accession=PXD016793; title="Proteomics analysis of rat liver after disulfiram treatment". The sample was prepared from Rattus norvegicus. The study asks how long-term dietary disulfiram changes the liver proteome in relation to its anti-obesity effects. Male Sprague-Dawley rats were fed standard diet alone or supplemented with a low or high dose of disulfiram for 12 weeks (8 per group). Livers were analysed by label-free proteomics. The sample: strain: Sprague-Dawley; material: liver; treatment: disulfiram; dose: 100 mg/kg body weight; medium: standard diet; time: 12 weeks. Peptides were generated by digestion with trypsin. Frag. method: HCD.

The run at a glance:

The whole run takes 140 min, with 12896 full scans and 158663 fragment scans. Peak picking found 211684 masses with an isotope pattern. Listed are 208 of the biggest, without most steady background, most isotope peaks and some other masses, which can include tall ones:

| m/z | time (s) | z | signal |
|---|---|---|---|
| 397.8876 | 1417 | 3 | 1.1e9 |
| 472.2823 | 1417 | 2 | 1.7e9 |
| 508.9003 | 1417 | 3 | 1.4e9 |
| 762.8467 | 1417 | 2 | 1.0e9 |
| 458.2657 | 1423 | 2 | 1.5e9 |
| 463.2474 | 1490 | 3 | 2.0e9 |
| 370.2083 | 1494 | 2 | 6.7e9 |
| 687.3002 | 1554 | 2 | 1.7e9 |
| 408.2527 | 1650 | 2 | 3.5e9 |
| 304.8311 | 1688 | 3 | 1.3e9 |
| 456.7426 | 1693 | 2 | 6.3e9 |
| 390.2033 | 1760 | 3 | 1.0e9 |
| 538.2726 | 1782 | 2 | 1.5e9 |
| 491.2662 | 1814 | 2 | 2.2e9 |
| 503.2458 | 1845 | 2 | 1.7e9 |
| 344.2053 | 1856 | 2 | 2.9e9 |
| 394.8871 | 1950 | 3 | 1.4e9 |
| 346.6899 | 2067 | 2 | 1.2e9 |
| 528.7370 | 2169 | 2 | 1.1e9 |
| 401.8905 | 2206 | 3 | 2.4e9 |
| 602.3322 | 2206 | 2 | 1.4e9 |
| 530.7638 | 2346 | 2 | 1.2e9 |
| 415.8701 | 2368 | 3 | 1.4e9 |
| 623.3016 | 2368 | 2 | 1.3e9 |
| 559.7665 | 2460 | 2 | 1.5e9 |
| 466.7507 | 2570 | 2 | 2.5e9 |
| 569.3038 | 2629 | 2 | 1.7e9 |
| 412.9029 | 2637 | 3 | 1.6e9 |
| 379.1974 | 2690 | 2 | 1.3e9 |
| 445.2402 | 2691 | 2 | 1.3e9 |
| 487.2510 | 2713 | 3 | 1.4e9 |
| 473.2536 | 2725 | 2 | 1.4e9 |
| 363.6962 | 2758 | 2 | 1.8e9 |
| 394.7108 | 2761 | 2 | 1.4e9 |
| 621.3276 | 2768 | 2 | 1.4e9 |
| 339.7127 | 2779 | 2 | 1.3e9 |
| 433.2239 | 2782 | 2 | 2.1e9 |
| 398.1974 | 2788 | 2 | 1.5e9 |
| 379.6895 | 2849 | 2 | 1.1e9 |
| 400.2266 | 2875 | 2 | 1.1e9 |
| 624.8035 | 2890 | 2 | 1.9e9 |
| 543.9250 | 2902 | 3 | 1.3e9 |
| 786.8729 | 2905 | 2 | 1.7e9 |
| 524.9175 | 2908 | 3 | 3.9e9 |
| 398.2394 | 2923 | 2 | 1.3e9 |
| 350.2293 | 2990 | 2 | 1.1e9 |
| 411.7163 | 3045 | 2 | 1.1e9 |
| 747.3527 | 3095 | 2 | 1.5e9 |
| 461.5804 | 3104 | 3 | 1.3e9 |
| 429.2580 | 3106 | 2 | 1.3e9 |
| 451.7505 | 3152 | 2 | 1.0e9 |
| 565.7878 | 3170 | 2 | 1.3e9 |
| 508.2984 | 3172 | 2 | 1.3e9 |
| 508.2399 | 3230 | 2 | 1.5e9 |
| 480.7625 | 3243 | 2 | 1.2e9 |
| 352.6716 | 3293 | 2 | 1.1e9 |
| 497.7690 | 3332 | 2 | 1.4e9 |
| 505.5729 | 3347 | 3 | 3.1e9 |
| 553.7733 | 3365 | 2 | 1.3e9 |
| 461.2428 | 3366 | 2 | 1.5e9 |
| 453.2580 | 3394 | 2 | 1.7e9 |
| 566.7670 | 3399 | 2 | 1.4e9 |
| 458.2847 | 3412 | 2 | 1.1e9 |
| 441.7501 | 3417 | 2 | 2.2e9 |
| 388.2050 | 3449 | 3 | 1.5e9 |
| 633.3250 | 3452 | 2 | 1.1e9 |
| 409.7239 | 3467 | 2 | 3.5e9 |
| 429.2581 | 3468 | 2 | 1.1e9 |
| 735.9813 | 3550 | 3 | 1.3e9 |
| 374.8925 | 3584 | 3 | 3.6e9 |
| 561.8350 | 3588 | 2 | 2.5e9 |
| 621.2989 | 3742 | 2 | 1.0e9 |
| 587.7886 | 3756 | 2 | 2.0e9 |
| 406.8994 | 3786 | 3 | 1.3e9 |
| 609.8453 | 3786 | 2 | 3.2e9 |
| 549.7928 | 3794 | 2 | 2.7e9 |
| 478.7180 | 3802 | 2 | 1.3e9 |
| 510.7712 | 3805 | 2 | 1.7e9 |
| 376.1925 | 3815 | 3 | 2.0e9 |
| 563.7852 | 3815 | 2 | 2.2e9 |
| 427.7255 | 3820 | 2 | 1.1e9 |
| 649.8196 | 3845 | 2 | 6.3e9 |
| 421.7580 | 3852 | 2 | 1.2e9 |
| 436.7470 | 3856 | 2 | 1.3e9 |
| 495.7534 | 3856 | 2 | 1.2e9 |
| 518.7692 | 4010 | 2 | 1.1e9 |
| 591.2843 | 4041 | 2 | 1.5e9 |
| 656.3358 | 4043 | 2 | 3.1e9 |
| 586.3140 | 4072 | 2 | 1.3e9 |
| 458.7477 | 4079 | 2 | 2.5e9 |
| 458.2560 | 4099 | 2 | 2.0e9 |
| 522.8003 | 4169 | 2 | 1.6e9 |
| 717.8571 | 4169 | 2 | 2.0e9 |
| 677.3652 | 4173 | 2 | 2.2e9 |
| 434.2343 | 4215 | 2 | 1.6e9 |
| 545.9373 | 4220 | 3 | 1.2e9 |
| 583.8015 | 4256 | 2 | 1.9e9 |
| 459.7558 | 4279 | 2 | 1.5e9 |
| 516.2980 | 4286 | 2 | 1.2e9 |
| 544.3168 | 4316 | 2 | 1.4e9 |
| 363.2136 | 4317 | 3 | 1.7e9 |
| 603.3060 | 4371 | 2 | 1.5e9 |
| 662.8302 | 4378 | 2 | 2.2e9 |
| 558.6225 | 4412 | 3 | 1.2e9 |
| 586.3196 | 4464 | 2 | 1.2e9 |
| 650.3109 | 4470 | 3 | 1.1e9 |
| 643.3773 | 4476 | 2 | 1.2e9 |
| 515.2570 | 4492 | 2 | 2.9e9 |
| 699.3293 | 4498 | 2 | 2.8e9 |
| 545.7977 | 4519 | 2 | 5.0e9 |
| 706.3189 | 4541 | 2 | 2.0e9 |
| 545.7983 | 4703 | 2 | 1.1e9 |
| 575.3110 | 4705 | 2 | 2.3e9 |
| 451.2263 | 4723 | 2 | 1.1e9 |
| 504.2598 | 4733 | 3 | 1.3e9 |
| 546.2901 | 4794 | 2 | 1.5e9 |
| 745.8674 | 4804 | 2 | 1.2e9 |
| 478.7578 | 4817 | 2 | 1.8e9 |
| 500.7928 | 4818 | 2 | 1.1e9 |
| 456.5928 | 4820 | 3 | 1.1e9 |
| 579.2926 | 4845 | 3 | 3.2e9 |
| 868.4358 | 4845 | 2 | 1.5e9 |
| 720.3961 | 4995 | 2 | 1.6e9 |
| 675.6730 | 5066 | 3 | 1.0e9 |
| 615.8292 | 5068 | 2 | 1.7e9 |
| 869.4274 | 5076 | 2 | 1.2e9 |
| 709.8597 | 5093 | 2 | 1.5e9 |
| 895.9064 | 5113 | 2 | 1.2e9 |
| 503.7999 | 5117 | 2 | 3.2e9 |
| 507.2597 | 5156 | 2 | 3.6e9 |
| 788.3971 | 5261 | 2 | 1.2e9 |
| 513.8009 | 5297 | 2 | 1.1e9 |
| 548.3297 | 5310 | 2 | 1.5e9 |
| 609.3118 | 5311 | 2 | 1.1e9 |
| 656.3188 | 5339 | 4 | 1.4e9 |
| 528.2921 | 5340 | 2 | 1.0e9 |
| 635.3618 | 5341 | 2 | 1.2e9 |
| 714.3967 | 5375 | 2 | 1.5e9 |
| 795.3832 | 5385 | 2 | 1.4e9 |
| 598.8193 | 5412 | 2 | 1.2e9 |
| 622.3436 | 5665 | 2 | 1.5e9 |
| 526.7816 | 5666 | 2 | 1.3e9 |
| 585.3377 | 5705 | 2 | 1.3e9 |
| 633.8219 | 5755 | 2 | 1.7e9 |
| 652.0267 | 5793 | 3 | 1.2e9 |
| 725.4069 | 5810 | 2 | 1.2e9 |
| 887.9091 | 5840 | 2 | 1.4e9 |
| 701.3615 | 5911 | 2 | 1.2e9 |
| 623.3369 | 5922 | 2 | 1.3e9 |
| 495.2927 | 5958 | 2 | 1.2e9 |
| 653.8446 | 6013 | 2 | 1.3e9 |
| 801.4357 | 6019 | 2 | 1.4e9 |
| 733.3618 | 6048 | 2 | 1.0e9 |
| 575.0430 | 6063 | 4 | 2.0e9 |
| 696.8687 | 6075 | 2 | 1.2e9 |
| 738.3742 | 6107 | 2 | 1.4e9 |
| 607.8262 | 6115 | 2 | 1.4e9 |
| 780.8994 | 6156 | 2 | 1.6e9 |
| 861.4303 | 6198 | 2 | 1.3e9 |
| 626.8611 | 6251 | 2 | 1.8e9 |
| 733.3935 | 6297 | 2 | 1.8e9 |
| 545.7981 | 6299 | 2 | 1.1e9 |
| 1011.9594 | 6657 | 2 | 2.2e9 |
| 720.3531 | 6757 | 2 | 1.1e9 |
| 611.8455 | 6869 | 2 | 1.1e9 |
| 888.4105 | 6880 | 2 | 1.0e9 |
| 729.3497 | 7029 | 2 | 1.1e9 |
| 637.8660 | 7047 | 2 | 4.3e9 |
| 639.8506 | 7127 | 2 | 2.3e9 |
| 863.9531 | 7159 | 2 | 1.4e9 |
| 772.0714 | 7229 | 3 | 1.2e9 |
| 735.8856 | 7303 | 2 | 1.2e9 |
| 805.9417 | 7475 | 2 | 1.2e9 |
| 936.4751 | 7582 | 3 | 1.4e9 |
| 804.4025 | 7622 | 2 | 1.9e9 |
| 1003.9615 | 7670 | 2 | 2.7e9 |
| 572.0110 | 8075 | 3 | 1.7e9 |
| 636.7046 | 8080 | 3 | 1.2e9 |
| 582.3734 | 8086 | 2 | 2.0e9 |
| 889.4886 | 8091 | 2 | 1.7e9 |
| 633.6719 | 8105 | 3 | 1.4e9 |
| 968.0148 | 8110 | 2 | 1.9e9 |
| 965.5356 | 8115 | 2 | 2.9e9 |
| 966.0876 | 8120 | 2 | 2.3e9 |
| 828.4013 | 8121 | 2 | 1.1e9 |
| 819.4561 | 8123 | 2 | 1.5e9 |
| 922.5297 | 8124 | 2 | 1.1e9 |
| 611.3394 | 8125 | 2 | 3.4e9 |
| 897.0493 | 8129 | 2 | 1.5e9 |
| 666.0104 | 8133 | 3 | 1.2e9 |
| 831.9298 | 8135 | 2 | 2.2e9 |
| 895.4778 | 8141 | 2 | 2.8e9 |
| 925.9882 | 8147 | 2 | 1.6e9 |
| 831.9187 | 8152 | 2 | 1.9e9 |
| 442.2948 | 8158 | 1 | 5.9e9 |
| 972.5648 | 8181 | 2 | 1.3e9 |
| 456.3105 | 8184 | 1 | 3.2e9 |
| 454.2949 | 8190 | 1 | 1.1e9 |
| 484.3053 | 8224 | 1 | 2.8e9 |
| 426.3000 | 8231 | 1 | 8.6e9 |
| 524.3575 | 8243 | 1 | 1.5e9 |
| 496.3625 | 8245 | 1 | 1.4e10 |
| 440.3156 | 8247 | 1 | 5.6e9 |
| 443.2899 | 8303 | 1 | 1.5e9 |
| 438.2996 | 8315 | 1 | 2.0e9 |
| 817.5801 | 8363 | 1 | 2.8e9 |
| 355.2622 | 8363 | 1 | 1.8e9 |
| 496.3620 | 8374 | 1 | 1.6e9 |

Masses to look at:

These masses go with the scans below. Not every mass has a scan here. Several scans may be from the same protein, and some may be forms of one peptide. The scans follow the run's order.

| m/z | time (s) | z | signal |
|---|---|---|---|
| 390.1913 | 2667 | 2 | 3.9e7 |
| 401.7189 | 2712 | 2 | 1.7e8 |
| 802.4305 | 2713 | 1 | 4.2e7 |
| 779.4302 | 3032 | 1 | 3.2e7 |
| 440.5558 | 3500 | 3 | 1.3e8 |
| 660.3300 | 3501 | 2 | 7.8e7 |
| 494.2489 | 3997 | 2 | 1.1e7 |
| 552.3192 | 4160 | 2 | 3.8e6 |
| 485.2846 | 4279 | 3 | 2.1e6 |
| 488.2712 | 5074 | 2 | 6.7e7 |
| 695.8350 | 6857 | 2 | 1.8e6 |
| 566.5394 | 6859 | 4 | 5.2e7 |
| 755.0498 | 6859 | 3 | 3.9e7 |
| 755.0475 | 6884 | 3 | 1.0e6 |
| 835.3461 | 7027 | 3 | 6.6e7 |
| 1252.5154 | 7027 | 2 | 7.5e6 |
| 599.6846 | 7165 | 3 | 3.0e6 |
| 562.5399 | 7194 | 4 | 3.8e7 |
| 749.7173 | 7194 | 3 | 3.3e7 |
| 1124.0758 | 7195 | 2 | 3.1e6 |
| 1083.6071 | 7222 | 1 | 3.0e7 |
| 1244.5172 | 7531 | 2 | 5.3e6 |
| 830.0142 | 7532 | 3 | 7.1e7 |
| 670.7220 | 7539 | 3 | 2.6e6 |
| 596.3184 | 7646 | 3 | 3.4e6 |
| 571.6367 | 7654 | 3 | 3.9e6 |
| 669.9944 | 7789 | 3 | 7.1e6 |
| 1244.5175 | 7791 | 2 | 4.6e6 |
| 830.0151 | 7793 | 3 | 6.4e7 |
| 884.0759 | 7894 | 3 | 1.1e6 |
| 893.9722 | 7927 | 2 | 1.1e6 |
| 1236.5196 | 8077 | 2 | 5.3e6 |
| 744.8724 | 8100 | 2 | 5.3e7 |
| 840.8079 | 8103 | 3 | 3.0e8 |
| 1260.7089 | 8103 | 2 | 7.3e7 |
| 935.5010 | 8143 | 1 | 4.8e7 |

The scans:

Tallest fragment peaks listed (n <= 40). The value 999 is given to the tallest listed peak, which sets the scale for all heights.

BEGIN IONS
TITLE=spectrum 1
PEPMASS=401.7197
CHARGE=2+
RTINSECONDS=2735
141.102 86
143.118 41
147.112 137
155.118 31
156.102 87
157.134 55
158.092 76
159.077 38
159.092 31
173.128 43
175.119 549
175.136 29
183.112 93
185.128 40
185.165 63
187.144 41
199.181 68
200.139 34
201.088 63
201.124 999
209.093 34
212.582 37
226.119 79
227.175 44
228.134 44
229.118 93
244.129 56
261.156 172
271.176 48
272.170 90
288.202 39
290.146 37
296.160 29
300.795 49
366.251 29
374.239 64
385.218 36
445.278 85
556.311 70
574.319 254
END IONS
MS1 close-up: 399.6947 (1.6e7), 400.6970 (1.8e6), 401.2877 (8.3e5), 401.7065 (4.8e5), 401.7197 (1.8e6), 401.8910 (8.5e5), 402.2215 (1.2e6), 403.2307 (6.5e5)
Ion assignments:
y1 +K 147.112
y2 +N 261.156
y3 +L 374.239
y4 +A 445.278
y5 +E 574.319
b2 +DI 229.118
y2-NH3 244.129
y5-H2O 556.311
a2 201.124
int(AL-CO) 157.134
int(AL) 185.128
int(LN-CO) 200.139
int(EA) 201.088
int(LN) 228.134
Ranking:
#1 DIEALNK (prob. 0.98)
From: Aldo-keto reductase family 1 member D1 (Akr1d1, P31210)

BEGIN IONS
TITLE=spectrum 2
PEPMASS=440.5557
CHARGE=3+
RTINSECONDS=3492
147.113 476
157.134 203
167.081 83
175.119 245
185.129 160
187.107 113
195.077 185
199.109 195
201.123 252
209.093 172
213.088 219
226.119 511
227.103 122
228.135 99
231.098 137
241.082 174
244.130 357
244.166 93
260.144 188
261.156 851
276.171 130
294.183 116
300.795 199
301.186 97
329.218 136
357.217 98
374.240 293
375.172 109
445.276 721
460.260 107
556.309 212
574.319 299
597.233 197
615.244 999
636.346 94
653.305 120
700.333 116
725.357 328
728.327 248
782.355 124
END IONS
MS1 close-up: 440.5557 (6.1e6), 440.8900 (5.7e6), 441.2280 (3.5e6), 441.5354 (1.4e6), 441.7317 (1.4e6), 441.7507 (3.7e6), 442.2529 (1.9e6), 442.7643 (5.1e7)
Relative to scan 1, the neutral mass is about 517.22 Da heavier. The peaks in common include scan 1's y1, y2, y3, y4 and y5.
Ion assignments:
y1 +K 147.113
y2 +N 261.156
y3 +L 374.240
y4 +A 445.276
y5 +E 574.319
y2-NH3 244.130
y3-NH3 357.217
y5-H2O 556.309
b2-H2O 241.082
b5-H2O 615.244
b6-H2O 728.327
a2 231.098
int(AL-CO) 157.134
int(AL) 185.129
int(LN) 228.135
int(MK) 260.144
int(MKD) 375.172
Ranking:
#1 EEMKDIEALNK (prob. 0.99)
From: Aldo-keto reductase family 1 member D1 (Akr1d1, P31210)

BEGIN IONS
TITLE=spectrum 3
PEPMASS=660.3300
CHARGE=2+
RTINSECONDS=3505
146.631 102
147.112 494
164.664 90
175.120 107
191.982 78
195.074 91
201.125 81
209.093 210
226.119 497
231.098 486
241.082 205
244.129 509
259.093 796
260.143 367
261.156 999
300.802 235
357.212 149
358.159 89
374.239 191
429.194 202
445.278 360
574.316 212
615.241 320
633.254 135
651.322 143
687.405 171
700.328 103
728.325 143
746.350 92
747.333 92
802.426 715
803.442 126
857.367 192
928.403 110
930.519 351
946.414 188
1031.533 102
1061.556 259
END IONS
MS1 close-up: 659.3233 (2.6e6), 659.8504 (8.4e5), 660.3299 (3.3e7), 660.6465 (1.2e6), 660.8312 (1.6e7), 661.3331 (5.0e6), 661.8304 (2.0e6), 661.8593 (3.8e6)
The same neutral mass as scan 2, at another charge and at about the same time. The peaks in common include that scan's y1, y2, y3, y4 and y5.
Ion assignments:
y1 +K 147.112
y2 +N 261.156
y3 +L 374.239
y4 +A 445.278
y5 +E 574.316
y6 +I 687.405
y7 +D 802.426
y8 +K 930.519
y9 +M 1061.556
b2 +EE 259.093
b5 +MKD 633.254
b6 +I 746.350
b8 +EA 946.414
y2-NH3 244.129
y3-NH3 357.212
b2-H2O 241.082
b5-H2O 615.241
b6-H2O 728.325
b7-H2O 857.367
b7-H2O++ 429.194
b8-H2O 928.403
a2 231.098
p-H2O++ 651.322
int(MK) 260.143
int(DIE) 358.159
Ranking:
#1 EEMKDIEALNK (prob. 0.99)
From: Aldo-keto reductase family 1 member D1 (Akr1d1, P31210)

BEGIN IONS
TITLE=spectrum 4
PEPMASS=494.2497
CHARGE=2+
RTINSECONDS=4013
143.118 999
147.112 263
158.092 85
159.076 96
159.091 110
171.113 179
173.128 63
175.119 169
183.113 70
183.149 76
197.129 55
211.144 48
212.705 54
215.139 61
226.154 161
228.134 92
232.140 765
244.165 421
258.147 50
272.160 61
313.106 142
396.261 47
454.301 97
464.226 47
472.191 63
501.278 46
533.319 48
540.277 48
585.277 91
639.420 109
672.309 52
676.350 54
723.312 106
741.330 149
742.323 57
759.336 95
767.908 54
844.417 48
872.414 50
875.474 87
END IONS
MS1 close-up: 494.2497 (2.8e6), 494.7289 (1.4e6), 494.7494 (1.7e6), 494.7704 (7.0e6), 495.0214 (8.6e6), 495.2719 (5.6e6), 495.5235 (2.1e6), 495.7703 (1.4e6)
Ion assignments:
b4 472.191
b5 +L 585.277
b6 +S 672.309
b7 +S 759.336
b8 +L 872.414
y2-H2O 211.144
b7-H2O 741.330
b7-NH3 742.323
Ranking:
#1 YNHGLSSLP (prob. 0.85)
#2 anything else (prob. 0.15)
From: Coiled-coil-helix-coiled-coil-helix domain containing 10 (Chchd10, F7EXD9)

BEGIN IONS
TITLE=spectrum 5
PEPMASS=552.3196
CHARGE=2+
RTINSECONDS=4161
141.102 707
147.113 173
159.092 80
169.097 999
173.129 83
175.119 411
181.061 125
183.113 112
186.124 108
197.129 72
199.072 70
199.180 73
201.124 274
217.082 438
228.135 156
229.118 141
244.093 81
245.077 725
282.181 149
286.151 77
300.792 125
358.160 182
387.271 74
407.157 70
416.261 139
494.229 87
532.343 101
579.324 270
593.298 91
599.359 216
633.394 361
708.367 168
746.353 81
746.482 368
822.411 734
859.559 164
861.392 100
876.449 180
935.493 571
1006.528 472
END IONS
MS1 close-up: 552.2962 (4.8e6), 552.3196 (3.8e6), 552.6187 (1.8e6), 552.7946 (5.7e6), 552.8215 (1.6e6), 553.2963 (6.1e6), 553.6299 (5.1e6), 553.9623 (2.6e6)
Ion assignments:
y1 +K 147.113
y5 532.343
y6 +T 633.394
y7 +L 746.482
y8 +L 859.559
b2 +DE 245.077
b3 +L 358.160
a2 217.082
Ranking:
#1 DELLTSLGKK (prob. 0.99)
From: Aldo-keto reductase family 1 member D1 (Akr1d1, P31210)

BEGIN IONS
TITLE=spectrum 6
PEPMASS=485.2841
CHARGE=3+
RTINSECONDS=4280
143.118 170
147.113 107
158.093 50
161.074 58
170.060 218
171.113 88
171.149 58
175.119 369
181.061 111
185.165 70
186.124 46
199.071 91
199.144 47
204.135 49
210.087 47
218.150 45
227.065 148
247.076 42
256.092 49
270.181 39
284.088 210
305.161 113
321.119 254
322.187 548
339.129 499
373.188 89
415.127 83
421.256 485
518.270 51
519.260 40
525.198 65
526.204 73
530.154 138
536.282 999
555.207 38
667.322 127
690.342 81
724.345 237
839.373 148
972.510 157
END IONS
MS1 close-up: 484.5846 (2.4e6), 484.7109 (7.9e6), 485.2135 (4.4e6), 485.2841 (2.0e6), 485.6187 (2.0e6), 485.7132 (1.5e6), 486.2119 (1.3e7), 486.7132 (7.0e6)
Ion assignments:
y1 +R 175.119
y6 690.342
y8 +PK(+57.02) 972.510
b2 +GL 171.113
b3 +V 270.181
y1-NH3 158.093
a2 143.118
Ranking:
#1 GLVVIPK(+57.02)STTPER (prob. 0.40)
#2 anything else (prob. 0.60)
From: Aldo-keto reductase family 1 member D1 (Akr1d1, P31210), if the peptide is right

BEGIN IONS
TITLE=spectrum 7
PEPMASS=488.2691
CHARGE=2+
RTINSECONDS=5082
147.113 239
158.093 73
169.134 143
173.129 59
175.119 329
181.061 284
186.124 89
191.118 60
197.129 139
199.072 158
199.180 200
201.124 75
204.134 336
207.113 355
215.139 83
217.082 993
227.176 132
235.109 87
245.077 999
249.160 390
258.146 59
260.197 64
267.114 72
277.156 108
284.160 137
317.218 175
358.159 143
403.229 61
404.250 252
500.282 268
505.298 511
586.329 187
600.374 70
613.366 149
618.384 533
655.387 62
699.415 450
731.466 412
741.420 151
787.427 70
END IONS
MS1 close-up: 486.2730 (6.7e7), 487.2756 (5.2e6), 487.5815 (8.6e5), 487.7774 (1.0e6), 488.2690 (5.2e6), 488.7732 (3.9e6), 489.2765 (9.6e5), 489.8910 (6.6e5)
Compared with scan 5, this peptide measures about 128.10 Da lighter. The peaks in common include that scan's b2, b3 and y1. Shifted by that mass: scan 5's y5 to 404.250 (y4 here), y6 to 505.298 (y5 here), y7 to 618.384 (y6 here), y8 to 731.466 (y7 here).
Ion assignments:
y1 +K 147.113
y2 +G 204.134
y3 +L 317.218
y4 +S 404.250
y5 +T 505.298
y6 +L 618.384
y7 +L 731.466
b2 +DE 245.077
b3 +L 358.159
y2-H2O 186.124
y6-H2O 600.374
a2 217.082
int(SL-CO) 173.129
int(LT-H2O) 197.129
int(LL-CO) 199.180
int(SL) 201.124
int(LT) 215.139
int(LL) 227.176
int(SLG) 258.146
Ranking:
#1 DELLTSLGK (prob. 0.90)
From: Aldo-keto reductase family 1 member D1 (Akr1d1, P31210)

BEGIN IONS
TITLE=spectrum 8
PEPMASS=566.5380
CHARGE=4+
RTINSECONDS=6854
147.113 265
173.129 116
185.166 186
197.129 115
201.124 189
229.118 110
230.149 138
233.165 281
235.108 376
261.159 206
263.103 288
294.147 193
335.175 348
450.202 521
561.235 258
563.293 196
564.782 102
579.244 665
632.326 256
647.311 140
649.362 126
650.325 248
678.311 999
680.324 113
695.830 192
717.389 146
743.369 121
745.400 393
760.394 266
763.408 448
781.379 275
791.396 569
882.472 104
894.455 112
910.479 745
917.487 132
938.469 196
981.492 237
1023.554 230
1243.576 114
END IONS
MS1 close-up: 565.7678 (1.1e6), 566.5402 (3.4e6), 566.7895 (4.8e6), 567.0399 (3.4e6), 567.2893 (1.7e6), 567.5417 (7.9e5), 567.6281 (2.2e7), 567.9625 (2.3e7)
Ion assignments:
y1 +K 147.113
y2 +M(+15.99) 294.147
y5 +KEE 680.324
y6 +T 781.379
y7 +L 894.455
y8 +S 981.492
y9++ +F 564.782
y10 +D 1243.576
y11++ +F 695.830
b6 760.394
y2-CH4SO 230.149
y8-CH4SO 917.487
b6-NH3 743.369
Ranking:
#1 IKENFQIFDFSLTKEEM(+15.99)K (prob. 0.99)
From: Aldo-keto reductase family 1 member D1 (Akr1d1, P31210)

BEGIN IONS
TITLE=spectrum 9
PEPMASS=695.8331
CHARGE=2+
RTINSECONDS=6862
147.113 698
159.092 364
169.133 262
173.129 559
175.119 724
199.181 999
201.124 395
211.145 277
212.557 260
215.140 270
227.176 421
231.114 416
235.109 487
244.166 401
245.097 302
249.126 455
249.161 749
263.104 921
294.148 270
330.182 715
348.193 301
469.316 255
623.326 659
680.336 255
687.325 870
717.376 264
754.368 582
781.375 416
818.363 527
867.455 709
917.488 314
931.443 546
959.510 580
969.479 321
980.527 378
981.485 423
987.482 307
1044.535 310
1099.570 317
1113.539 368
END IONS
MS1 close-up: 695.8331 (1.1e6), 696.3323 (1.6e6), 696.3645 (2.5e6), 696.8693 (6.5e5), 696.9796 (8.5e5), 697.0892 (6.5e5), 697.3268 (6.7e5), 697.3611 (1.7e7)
Relative to scan 8, this peptide measures about 872.47 Da lighter. The two peak together, so the shorter may have broken off the longer in the ion source. Shared peaks include scan 8's y1, y2, y5, y6 and y8.
Ion assignments:
y1 +K 147.113
y2 +M(+15.99) 294.148
y5 +KEE 680.336
y6 +T 781.375
y8 +SL 981.485
b2 +FD 263.104
y6-CH4SO 717.376
b2-H2O 245.097
a2 235.109
p-NH3++ 687.325
int(FSL-H2O) 330.182
int(FSL) 348.193
Ranking:
#1 FDFSLTKEEM(+15.99)K (prob. 0.99)
From: Aldo-keto reductase family 1 member D1 (Akr1d1, P31210)

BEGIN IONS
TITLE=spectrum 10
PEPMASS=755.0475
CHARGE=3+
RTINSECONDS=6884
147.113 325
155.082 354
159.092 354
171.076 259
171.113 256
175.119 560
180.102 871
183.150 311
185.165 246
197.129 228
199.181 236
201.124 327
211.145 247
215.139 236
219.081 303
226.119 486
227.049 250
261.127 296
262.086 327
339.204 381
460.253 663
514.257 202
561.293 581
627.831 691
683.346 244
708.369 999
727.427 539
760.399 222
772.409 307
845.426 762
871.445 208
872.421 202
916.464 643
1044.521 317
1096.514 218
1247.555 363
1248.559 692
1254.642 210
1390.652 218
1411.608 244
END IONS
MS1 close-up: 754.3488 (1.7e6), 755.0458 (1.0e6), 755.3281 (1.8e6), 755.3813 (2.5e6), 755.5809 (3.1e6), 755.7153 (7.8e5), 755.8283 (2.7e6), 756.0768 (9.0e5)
Ion assignments:
y1 +K 147.113
y11 1390.652
b6 760.399
Ranking:
#1 IKENFQIFDFSLTKEEM(+15.99)K (prob. 0.60)
#2 GPAVGIDLGTTYSC(+57.02)VGVFQHGK (prob. 0.10)
#3 anything else (prob. 0.30)
The evidence is split between these peptides.
From: Aldo-keto reductase family 1 member D1 (Akr1d1, P31210), if the peptide is right

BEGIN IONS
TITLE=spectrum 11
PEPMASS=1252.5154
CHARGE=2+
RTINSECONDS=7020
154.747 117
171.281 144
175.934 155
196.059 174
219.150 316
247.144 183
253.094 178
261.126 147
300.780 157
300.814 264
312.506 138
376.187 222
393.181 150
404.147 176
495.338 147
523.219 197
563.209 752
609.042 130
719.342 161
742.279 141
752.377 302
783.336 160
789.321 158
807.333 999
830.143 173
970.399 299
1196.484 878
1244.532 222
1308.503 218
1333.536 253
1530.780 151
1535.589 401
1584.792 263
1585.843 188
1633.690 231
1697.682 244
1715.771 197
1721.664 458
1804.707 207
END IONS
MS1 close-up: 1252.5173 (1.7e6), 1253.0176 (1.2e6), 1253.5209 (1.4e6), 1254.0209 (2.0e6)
Ion assignments:
y4 563.209
y6 +PF 807.333
y7 +Y 970.399
y9 +PE 1196.484
y10 +H 1333.536
y12 +SD 1535.589
y13 +W 1721.664
b2 +FV 247.144
b3 +E 376.187
b4 +M(+15.99) 523.219
b6 +LM(+15.99) 783.336
b13 1697.682
y6-H2O 789.321
y14-CH4SO 1804.707
b6-CH4SO 719.342
b10-CH4SO 1244.532
b13-CH4SO 1633.690
a2 219.150
int(DH) 253.094
int(M(+15.99)L) 261.126
Ranking:
#1 FVEM(+15.99)LM(+15.99)WSDHPEYPFHDEY (prob. 0.99)
From: Aldo-keto reductase family 1 member D1 (Akr1d1, P31210)

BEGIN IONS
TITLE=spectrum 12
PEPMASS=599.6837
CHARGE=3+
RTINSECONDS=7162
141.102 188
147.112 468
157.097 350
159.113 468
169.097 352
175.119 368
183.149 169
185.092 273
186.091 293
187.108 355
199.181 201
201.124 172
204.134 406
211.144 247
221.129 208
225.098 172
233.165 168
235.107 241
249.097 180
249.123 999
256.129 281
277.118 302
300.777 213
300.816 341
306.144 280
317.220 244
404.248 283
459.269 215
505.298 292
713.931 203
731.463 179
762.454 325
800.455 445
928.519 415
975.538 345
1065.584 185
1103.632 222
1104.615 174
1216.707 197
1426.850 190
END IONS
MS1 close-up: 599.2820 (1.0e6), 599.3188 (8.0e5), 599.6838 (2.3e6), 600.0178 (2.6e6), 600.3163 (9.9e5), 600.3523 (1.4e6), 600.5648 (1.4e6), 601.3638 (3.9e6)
Compared with scan 7, the neutral mass is about 821.51 Da heavier. Shared peaks include scan 7's y1, y2, y3, y4, y5 and y7.
Ion assignments:
y1 +K 147.112
y2 +G 204.134
y3 +L 317.220
y3++ 159.113
y4 +S 404.248
y5 +T 505.298
y7 +LL 731.463
y9 +DE 975.538
y10 +K 1103.632
y11 +L 1216.707
y13 +PL 1426.850
y13++ 713.931
y14++ +P 762.454
b2 +VS 187.108
b2-H2O 169.097
b3-H2O 256.129
int(SP-CO) 157.097
int(PL-CO) 183.149
int(SP) 185.092
int(SL) 201.124
int(PL) 211.144
Ranking:
#1 VSSPPLLKDELLTSLGK (prob. 0.99)
From: Aldo-keto reductase family 1 member D1 (Akr1d1, P31210)

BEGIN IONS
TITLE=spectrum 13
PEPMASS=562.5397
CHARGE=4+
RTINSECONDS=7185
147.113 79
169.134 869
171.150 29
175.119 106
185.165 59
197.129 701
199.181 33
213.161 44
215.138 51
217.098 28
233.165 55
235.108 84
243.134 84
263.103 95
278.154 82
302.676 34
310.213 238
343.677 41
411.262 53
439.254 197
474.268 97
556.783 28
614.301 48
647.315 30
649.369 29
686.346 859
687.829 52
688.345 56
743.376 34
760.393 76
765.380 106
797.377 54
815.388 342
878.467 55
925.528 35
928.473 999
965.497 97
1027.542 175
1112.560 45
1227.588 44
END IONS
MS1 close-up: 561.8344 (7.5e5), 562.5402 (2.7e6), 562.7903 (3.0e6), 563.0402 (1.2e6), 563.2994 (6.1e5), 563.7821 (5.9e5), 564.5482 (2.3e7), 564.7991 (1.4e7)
Against scan 8, the neutral mass is about 15.99 Da lighter. Recurring here: that scan's b6 and y1. Shifted by that mass, divided by the ion's charge: scan 8's y2 to 278.154, y6 to 765.380, y7 to 878.467, y8 to 965.497, y9++ to 556.783.
Ion assignments:
y1 +K 147.113
y2 +M 278.154
y6 765.380
y7 +L 878.467
y8 +S 965.497
y9 +F 1112.560
y9++ 556.783
y10 +D 1227.588
y10++ 614.301
y11++ +F 687.829
b6 760.393
y5-NH3 647.315
b6-NH3 743.376
Ranking:
#1 IKENFQIFDFSLTKEEMK (prob. 0.90)
From: Aldo-keto reductase family 1 member D1 (Akr1d1, P31210)

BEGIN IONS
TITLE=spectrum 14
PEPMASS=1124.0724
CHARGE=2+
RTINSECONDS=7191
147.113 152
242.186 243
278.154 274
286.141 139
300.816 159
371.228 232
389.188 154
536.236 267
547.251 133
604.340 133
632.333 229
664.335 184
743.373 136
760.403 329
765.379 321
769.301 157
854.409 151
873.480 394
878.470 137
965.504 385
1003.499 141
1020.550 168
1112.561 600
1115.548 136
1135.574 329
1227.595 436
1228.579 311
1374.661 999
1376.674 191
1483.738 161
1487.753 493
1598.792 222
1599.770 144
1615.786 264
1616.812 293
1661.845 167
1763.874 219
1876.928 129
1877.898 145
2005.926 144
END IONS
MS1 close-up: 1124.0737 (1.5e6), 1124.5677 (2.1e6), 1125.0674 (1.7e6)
Same neutral mass as scan 13, at another charge and at about the same time. Recurring here: scan 13's b6, y1, y2, y6, y7, y8, y9 and y10.
Ion assignments:
y1 +K 147.113
y2 +M 278.154
y4 +EE 536.236
y5 +K 664.335
y6 +T 765.379
y7 +L 878.470
y8 +S 965.504
y9 +F 1112.561
y10 +D 1227.595
y11 +F 1374.661
y12 +I 1487.753
y13 +Q 1615.786
y15 +NF 1876.928
y16 +E 2005.926
y16++ 1003.499
b2 +IK 242.186
b3 +E 371.228
b5 +NF 632.333
b6 +Q 760.403
b7 +I 873.480
b8 +F 1020.550
b9 +D 1135.574
y3-H2O 389.188
y13-NH3 1598.792
b6-NH3 743.373
p-NH3++ 1115.548
Ranking:
#1 IKENFQIFDFSLTKEEMK (prob. 0.99)
From: Aldo-keto reductase family 1 member D1 (Akr1d1, P31210)

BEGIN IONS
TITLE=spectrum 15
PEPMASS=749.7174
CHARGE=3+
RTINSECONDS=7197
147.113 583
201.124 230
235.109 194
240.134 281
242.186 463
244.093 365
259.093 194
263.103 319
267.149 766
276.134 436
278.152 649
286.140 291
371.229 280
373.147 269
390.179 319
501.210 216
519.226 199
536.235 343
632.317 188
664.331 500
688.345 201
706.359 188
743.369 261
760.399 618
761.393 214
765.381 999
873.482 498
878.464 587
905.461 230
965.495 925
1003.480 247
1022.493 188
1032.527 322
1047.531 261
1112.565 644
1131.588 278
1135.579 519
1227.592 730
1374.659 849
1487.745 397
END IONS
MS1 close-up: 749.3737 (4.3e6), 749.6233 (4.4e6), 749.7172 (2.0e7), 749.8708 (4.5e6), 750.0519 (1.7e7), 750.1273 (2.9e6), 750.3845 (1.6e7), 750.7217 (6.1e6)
The same neutral mass as scan 14, at another charge and at about the same time. The peaks in common include that scan's y6, y7, y8, y9, y10, y11, y12 and y16++.
Ion assignments:
y1 +K 147.113
y2 +M 278.152
y4 +EE 536.235
y5 +K 664.331
y6 +T 765.381
y7 +L 878.464
y8 +S 965.495
y9 +F 1112.565
y10 +D 1227.592
y11 +F 1374.659
y12 +I 1487.745
y16++ 1003.480
b2 +IK 242.186
b3 +E 371.229
b6 +NFQ 760.399
b7 +I 873.482
b9 +FD 1135.579
b6-NH3 743.369
int(SL) 201.124
int(FS) 235.109
int(EN) 244.093
int(EE) 259.093
int(FD) 263.103
int(FQ) 276.134
int(NFQ) 390.179
Ranking:
#1 IKENFQIFDFSLTKEEMK (prob. 0.99)
From: Aldo-keto reductase family 1 member D1 (Akr1d1, P31210)

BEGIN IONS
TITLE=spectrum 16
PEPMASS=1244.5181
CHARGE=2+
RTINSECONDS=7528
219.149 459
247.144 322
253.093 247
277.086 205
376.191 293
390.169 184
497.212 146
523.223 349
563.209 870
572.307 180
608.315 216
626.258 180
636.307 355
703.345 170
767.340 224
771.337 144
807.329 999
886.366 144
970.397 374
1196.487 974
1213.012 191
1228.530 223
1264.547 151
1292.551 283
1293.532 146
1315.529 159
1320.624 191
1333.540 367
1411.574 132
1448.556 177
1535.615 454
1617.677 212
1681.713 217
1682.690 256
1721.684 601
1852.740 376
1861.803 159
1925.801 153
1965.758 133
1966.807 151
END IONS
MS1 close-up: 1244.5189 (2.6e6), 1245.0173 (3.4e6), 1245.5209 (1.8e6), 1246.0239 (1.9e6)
Against scan 11, the neutral mass is about 15.99 Da lighter. Shared peaks include that scan's b4, y4, y6, y7, y9, y10, y12 and y13. Shifted by that mass: scan 11's b6 to 767.340, b13 to 1681.713.
Ion assignments:
y4 563.209
y6 +PF 807.329
y7 +Y 970.397
y9 +PE 1196.487
y10 +H 1333.540
y11 +D 1448.556
y12 +S 1535.615
y13 +W 1721.684
y14 +M 1852.740
b2 +FV 247.144
b3 +E 376.191
b4 +M(+15.99) 523.223
b5 +L 636.307
b6 +M 767.340
b10 1292.551
b13 +PEY 1681.713
b15 +PF 1925.801
y10-H2O 1315.529
b5-CH4SO 572.307
b6-CH4SO 703.345
a2 219.149
a5 608.315
a10 1264.547
int(DH) 253.093
int(EM(+15.99)) 277.086
int(EM(+15.99)L) 390.169
int(PFHD) 497.212
int(PFHDE) 626.258
Ranking:
#1 FVEM(+15.99)LMWSDHPEYPFHDEY (prob. 0.99)
From: Aldo-keto reductase family 1 member D1 (Akr1d1, P31210)

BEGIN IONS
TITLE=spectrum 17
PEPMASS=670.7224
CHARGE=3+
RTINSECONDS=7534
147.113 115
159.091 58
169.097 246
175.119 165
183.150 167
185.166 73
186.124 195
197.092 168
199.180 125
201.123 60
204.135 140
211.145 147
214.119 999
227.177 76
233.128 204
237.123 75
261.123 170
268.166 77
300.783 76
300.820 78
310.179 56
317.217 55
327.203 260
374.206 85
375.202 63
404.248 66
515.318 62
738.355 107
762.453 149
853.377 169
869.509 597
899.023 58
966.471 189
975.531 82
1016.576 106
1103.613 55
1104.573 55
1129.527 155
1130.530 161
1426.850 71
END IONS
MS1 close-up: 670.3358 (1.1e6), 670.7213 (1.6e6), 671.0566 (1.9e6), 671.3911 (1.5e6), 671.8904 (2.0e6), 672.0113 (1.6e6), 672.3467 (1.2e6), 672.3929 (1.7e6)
Compared with scan 12, this peptide measures about 213.12 Da heavier. Recurring here: scan 12's y1, y2, y3, y4, y9, y10, y13 and y14++.
Ion assignments:
y1 +K 147.113
y2 +G 204.135
y3 +L 317.217
y4 +S 404.248
y9 975.531
y10 +K 1103.613
y13 +PLL 1426.850
y14++ +P 762.453
y17++ +VSS 899.023
b2 +VN 214.119
b2-NH3 197.092
a2 186.124
Ranking:
#1 VNVSSPPLLKDELLTSLGK (prob. 0.99)
From: Aldo-keto reductase family 1 member D1 (Akr1d1, P31210)

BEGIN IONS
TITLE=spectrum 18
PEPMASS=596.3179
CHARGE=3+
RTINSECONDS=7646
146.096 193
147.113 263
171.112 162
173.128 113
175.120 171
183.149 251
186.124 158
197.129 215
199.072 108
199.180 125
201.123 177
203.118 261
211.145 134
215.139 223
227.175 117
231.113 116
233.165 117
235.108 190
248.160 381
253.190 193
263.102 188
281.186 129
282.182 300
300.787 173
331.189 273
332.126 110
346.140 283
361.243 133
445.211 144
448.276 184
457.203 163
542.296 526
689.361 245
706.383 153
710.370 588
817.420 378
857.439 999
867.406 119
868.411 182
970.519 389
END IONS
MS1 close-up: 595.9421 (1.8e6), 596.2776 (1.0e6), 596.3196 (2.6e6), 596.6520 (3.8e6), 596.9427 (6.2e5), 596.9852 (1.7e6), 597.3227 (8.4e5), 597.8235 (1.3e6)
Ion assignments:
y1 +K 147.113
y2 +T 248.160
y3 +L 361.243
y4 +S 448.276
y6 +DF 710.370
y7 +F 857.439
y8 +I 970.519
b1 +(+57.02)-I 171.112
b4 +KEN 542.296
b5 +F 689.361
b6 +Q 817.420
b2-NH3 282.182
int(SL-CO) 173.128
int(LT-H2O) 197.129
int(SL) 201.123
int(LT) 215.139
int(FS) 235.108
int(FD) 263.102
Ranking:
#1 (+57.02)-IKENFQIFDFSLTK (prob. 0.70)
#2 IK(+57.02)ENFQIFDFSLTK (prob. 0.15)
These differ only in where the modification sits.
From: Aldo-keto reductase family 1 member D1 (Akr1d1, P31210)

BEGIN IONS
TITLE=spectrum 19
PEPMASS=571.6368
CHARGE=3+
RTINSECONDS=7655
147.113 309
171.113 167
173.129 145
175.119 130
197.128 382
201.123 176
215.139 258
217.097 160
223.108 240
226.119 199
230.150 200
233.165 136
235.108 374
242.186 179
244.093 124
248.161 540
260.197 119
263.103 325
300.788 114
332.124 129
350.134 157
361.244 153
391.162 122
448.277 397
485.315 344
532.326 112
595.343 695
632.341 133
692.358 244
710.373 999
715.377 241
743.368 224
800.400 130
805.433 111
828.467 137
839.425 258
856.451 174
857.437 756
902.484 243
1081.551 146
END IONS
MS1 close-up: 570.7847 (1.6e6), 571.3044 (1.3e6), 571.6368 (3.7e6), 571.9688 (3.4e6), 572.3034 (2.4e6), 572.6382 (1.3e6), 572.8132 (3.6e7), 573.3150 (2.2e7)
Compared with scan 14, the neutral mass is about 534.24 Da lighter. Shared peaks include that scan's b2, b5 and y1. Moved by the same mass: that scan's y13 to 1081.551 (y9 here).
Ion assignments:
y1 +K 147.113
y2 +T 248.161
y3 +L 361.244
y4 +S 448.277
y5 +F 595.343
y6 +D 710.373
y7 +F 857.437
y9 +Q(-17.03)I 1081.551
y13++ 800.400
b2 +IK 242.186
b5 +ENF 632.341
b6 +Q(-17.03) 743.368
b7 +I 856.451
y2-H2O 230.150
y6-H2O 692.358
b7-NH3 839.425
a6 715.377
int(SL-CO) 173.129
int(LT-H2O) 197.128
int(SL) 201.123
int(LT) 215.139
int(FS-H2O) 217.097
int(FS) 235.108
int(EN) 244.093
int(FD) 263.103
int(DFS-H2O) 332.124
int(DFS) 350.134
int(ENF) 391.162
Ranking:
#1 IKENFQ(-17.03)IFDFSLTK (prob. 0.60)
#2 IKEN(-17.03)FQIFDFSLTK (prob. 0.10)
#3 anything else (prob. 0.30)
These differ only in where the modification sits.
From: Aldo-keto reductase family 1 member D1 (Akr1d1, P31210), if the peptide is right

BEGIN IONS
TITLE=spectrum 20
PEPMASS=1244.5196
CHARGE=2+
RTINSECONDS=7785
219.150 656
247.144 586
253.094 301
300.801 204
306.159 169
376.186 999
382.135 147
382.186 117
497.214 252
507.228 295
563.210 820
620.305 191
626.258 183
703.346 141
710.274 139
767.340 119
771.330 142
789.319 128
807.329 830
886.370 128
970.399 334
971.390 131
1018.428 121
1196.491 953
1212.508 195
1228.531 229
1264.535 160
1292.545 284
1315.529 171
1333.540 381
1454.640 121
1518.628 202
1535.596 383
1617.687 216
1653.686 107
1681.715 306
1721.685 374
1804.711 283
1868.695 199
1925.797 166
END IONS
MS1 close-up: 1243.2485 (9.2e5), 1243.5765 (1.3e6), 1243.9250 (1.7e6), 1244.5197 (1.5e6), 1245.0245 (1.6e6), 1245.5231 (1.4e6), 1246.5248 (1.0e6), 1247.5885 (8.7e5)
The same precursor as scan 16, but 4 min later. A modification may sit on another residue here, which would move the fragments between the two sites. The peaks in common include that scan's b15, y4, y6, y7, y9, y10, y12 and y13.
Ion assignments:
y4 563.210
y5 +F 710.274
y6 +P 807.329
y7 +Y 970.399
y9 +PE 1196.491
y10 +H 1333.540
y12 +SD 1535.596
y13 +W 1721.685
y14 +M(+15.99) 1868.695
b2 +FV 247.144
b3 +E 376.186
b4 +M 507.228
b5 +L 620.305
b6 +M(+15.99) 767.340
b10 1292.545
b12 +PE 1518.628
b13 +Y 1681.715
b15 +PF 1925.797
y6-H2O 789.319
y10-H2O 1315.529
y14-CH4SO 1804.711
b6-CH4SO 703.346
b12-CH4SO 1454.640
a2 219.150
p-CH4SO++ 1212.508
int(DH) 253.094
int(HDE) 382.135
int(PFH) 382.186
int(PFHD) 497.214
int(PFHDE) 626.258
Ranking:
#1 FVEMLM(+15.99)WSDHPEYPFHDEY (prob. 0.99)
From: Aldo-keto reductase family 1 member D1 (Akr1d1, P31210)

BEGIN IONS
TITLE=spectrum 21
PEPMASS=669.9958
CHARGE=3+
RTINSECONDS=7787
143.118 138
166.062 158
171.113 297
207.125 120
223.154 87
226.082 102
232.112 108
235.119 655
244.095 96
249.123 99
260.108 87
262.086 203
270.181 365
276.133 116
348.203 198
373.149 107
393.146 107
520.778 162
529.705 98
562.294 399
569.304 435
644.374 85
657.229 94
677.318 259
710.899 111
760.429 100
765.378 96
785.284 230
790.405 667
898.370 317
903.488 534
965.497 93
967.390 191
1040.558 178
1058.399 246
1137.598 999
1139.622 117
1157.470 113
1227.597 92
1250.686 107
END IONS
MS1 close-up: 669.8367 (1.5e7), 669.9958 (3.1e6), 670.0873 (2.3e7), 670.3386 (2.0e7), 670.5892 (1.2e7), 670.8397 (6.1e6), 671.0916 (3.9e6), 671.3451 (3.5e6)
Ion assignments:
y6 765.378
y8 +SL 965.497
y10 +DF 1227.597
b2 +EN 244.095
y4-NH3++ 260.108
b2-H2O 226.082
b3-H2O 373.149
Ranking:
#1 ENFQIFDFSLTKEEMK isolated at M+2 (prob. 0.70)
#2 anything else (prob. 0.30)
From: Aldo-keto reductase family 1 member D1 (Akr1d1, P31210), if the peptide is right

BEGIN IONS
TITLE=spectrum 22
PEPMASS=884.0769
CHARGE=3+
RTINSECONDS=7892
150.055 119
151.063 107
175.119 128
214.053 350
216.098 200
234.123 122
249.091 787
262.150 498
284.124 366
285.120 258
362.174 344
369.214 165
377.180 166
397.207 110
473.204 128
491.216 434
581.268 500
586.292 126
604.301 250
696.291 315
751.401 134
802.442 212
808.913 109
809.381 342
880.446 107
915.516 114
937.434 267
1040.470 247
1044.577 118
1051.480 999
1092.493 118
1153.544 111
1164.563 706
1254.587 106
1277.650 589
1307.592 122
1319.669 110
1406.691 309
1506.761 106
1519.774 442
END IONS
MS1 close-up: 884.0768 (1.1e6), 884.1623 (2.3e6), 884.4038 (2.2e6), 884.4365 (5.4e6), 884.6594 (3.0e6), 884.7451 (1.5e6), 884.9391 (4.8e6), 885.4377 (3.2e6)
Ion assignments:
y7 751.401
y8 +E 880.446
y9 +C(+57.02) 1040.470
y10 +L 1153.544
y11 +T 1254.587
Ranking:
#1 QFLDC(+57.02)STTQSDLTLC(+57.02)EGFSEALK (prob. 0.60)
#2 M(+15.99)SLRLQSSSASYGGGFGGGSC(+57.02)QLGGGR (prob. 0.05)
#3 anything else (prob. 0.35)
The evidence is split between these peptides.
From: Coiled-coil-helix-coiled-coil-helix domain containing 10 (Chchd10, F7EXD9), if the peptide is right

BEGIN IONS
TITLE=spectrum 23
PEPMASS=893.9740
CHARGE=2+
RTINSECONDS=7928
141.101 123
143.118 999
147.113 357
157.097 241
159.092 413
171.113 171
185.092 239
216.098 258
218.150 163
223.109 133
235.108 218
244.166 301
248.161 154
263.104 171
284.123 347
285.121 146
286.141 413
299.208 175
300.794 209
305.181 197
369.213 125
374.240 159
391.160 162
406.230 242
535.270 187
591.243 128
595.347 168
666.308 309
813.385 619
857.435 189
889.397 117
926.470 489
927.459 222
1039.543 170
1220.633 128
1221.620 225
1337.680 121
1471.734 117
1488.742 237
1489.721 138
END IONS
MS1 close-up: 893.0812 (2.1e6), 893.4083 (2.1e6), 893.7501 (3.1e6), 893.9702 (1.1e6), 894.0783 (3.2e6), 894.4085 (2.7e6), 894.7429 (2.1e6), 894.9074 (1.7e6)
Ion assignments:
y1 +K 147.113
y2 +T 248.161
y5 +FSL 595.347
y7 +FD 857.435
y12 1488.742
b1 +(+57.02)-I 171.113
b2 +K 299.208
a1 143.118
int(ENF) 391.160
Ranking:
#1 (+57.02)-IKENFQIFDFSLTK (prob. 0.20)
#2 IK(+57.02)ENFQIFDFSLTK (prob. 0.15)
#3 anything else (prob. 0.65)
These differ only in where the modification sits.
From: Aldo-keto reductase family 1 member D1 (Akr1d1, P31210), if the peptide is right

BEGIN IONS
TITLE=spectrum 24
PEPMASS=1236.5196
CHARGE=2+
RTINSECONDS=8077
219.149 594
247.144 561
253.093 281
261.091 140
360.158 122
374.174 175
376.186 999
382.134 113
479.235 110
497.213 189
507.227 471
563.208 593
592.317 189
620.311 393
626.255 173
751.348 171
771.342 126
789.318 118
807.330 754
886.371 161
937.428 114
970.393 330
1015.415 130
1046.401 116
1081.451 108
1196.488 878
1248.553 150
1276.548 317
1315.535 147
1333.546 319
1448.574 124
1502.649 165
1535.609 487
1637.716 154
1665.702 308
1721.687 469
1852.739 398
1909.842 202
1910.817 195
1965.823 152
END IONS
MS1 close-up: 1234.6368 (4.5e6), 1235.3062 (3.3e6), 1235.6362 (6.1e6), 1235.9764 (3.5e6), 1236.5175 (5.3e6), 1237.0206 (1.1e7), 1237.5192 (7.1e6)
Against scan 16, this peptide measures about 16.00 Da lighter. Shared peaks include that scan's y6, y7, y9, y10, y11, y12, y13 and y14. Shifted by that mass: scan 16's b4 to 507.227, b5 to 620.311, b6 to 751.348, b10 to 1276.548, b13 to 1665.702.
Ion assignments:
y4 563.208
y6 +PF 807.330
y7 +Y 970.393
y9 +PE 1196.488
y10 +H 1333.546
y11 +D 1448.574
y12 +S 1535.609
y13 +W 1721.687
y14 +M 1852.739
y15 +L 1965.823
b2 +FV 247.144
b3 +E 376.186
b4 +M 507.227
b5 +L 620.311
b6 +M 751.348
b7 +W 937.428
b10 +SDH 1276.548
b12 +PE 1502.649
b13 +Y 1665.702
b15 +PF 1909.842
b17++ +HD 1081.451
y6-H2O 789.318
y10-H2O 1315.535
a2 219.149
a4 479.235
a5 592.317
a10 1248.553
a13 1637.716
int(DH) 253.093
int(EM) 261.091
int(VEM) 360.158
int(EML) 374.174
int(HDE) 382.134
int(PFHD) 497.213
int(PFHDE) 626.255
int(PEYPFH) 771.342
Ranking:
#1 FVEMLMWSDHPEYPFHDEY (prob. 0.99)
From: Aldo-keto reductase family 1 member D1 (Akr1d1, P31210)

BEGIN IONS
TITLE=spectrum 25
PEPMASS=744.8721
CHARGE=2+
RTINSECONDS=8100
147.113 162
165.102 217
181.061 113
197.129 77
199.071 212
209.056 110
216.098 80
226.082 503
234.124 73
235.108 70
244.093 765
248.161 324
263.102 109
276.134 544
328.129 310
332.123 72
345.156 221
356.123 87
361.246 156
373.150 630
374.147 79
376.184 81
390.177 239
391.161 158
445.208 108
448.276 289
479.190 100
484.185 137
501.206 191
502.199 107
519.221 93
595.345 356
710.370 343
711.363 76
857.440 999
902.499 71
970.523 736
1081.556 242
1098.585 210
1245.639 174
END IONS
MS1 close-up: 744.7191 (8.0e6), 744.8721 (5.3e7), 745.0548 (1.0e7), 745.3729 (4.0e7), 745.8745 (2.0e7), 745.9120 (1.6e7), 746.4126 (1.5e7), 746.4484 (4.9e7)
Ion assignments:
y1 +K 147.113
y2 +T 248.161
y3 +L 361.246
y4 +S 448.276
y5 +F 595.345
y6 +D 710.370
y7 +F 857.440
y8 +I 970.523
y9 +Q 1098.585
b2 +EN 244.093
b3 +F 391.161
b4 +Q 519.221
y9-NH3 1081.556
b2-H2O 226.082
b3-H2O 373.150
b4-H2O 501.206
a2 216.098
int(FS) 235.108
int(FD) 263.102
int(FQ) 276.134
int(IFD) 376.184
int(NFQ) 390.177
Ranking:
#1 ENFQIFDFSLTK (prob. 0.99)
From: Aldo-keto reductase family 1 member D1 (Akr1d1, P31210)

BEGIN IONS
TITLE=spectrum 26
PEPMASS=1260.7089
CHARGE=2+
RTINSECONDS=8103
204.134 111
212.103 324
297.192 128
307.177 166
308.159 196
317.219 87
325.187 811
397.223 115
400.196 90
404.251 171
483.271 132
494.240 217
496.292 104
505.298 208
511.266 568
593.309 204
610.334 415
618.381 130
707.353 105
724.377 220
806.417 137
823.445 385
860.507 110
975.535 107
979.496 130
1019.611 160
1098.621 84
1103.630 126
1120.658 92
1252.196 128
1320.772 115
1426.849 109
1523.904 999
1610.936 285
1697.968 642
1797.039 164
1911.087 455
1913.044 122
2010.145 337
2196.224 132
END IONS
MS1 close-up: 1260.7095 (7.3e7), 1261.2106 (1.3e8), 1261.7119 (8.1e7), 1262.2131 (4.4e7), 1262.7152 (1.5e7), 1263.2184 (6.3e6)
Against scan 17, the neutral mass is about 510.26 Da heavier. Shared peaks include scan 17's y2, y3, y4, y9, y10 and y13. Shifted by that mass: that scan's b2 to 724.377 (b6 here).
Ion assignments:
y2 +GK 204.134
y3 +L 317.219
y4 +S 404.251
y5 +T 505.298
y6 +L 618.381
y8 +EL 860.507
y9 +D 975.535
y10 +K 1103.630
y13 +PLL 1426.849
y14 +P 1523.904
y15 +S 1610.936
y16 +S 1697.968
y17 +V 1797.039
y18 +N 1911.087
y19 +V 2010.145
y20 +W 2196.224
y20++ 1098.621
b2 +NP 212.103
b3 +L 325.187
b4 +W 511.266
b5 +V 610.334
b6 +N 724.377
b7 +V 823.445
b3-H2O 307.177
b3-NH3 308.159
b4-NH3 494.240
b5-NH3 593.309
b6-NH3 707.353
b7-NH3 806.417
b9-H2O 979.496
a3 297.192
a4 483.271
p-NH3++ 1252.196
int(PLW) 397.223
int(WVN) 400.196
int(PLWV) 496.292
Ranking:
#1 NPLWVNVSSPPLLKDELLTSLGK (prob. 0.99)
From: Aldo-keto reductase family 1 member D1 (Akr1d1, P31210)

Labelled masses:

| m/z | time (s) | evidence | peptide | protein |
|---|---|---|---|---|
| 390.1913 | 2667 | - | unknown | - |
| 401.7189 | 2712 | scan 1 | DIEALNK | Akr1d1 |
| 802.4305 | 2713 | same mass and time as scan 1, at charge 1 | DIEALNK | Akr1d1 |
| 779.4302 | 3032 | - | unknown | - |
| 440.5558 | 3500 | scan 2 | EEMKDIEALNK | Akr1d1 |
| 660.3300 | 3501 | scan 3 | EEMKDIEALNK | Akr1d1 |
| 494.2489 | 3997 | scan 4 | YNHGLSSLP | Chchd10 |
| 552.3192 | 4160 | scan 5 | DELLTSLGKK | Akr1d1 |
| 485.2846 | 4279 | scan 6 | GLVVIPK(+57.02)STTPER (only a guess) | Akr1d1, if the peptide is right |
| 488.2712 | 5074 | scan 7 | DELLTSLGK | Akr1d1 |
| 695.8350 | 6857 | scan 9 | FDFSLTKEEM(+15.99)K | Akr1d1 |
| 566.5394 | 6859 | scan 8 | IKENFQIFDFSLTKEEM(+15.99)K | Akr1d1 |
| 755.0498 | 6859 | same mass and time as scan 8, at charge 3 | IKENFQIFDFSLTKEEM(+15.99)K | Akr1d1 |
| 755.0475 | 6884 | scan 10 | IKENFQIFDFSLTKEEM(+15.99)K (uncertain) | Akr1d1, if the peptide is right |
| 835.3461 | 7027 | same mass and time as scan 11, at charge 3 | FVEM(+15.99)LM(+15.99)WSDHPEYPFHDEY | Akr1d1 |
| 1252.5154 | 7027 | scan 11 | FVEM(+15.99)LM(+15.99)WSDHPEYPFHDEY | Akr1d1 |
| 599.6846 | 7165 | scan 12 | VSSPPLLKDELLTSLGK | Akr1d1 |
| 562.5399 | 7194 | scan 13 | IKENFQIFDFSLTKEEMK | Akr1d1 |
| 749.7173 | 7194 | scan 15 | IKENFQIFDFSLTKEEMK | Akr1d1 |
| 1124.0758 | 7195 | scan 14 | IKENFQIFDFSLTKEEMK | Akr1d1 |
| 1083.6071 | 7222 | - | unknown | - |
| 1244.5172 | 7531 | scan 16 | FVEM(+15.99)LMWSDHPEYPFHDEY | Akr1d1 |
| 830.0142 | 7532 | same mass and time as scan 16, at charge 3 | FVEM(+15.99)LMWSDHPEYPFHDEY | Akr1d1 |
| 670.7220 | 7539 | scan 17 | VNVSSPPLLKDELLTSLGK | Akr1d1 |
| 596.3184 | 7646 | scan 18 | (+57.02)-IKENFQIFDFSLTK (site uncertain) | Akr1d1 |
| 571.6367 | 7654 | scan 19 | IKENFQ(-17.03)IFDFSLTK (uncertain) | Akr1d1, if the peptide is right |
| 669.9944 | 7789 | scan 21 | ENFQIFDFSLTKEEMK isolated at M+2 (uncertain) | Akr1d1, if the peptide is right |
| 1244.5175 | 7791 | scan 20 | FVEMLM(+15.99)WSDHPEYPFHDEY | Akr1d1 |
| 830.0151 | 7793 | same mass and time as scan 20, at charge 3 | FVEMLM(+15.99)WSDHPEYPFHDEY | Akr1d1 |
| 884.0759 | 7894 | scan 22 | QFLDC(+57.02)STTQSDLTLC(+57.02)EGFSEALK (uncertain) | Chchd10, if the peptide is right |
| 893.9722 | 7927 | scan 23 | (+57.02)-IKENFQIFDFSLTK (only a guess) | Akr1d1, if the peptide is right |
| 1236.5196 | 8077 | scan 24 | FVEMLMWSDHPEYPFHDEY | Akr1d1 |
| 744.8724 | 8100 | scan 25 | ENFQIFDFSLTK | Akr1d1 |
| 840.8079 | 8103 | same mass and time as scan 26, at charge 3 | NPLWVNVSSPPLLKDELLTSLGK | Akr1d1 |
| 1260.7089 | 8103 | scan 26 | NPLWVNVSSPPLLKDELLTSLGK | Akr1d1 |
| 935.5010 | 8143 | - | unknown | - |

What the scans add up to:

- Scans 1, 2, 3, 5, 7, 8, 9, 11, 12, 13, 14, 15, 16, 17, 18, 20, 24, 25 and 26: 12 peptides of Aldo-keto reductase family 1 member D1 (Akr1d1, P31210). These scans cover residues 227-250, 280-304 and 308-326 of its 326 residues. Scans 6, 10, 19, 21 and 23 may belong here too.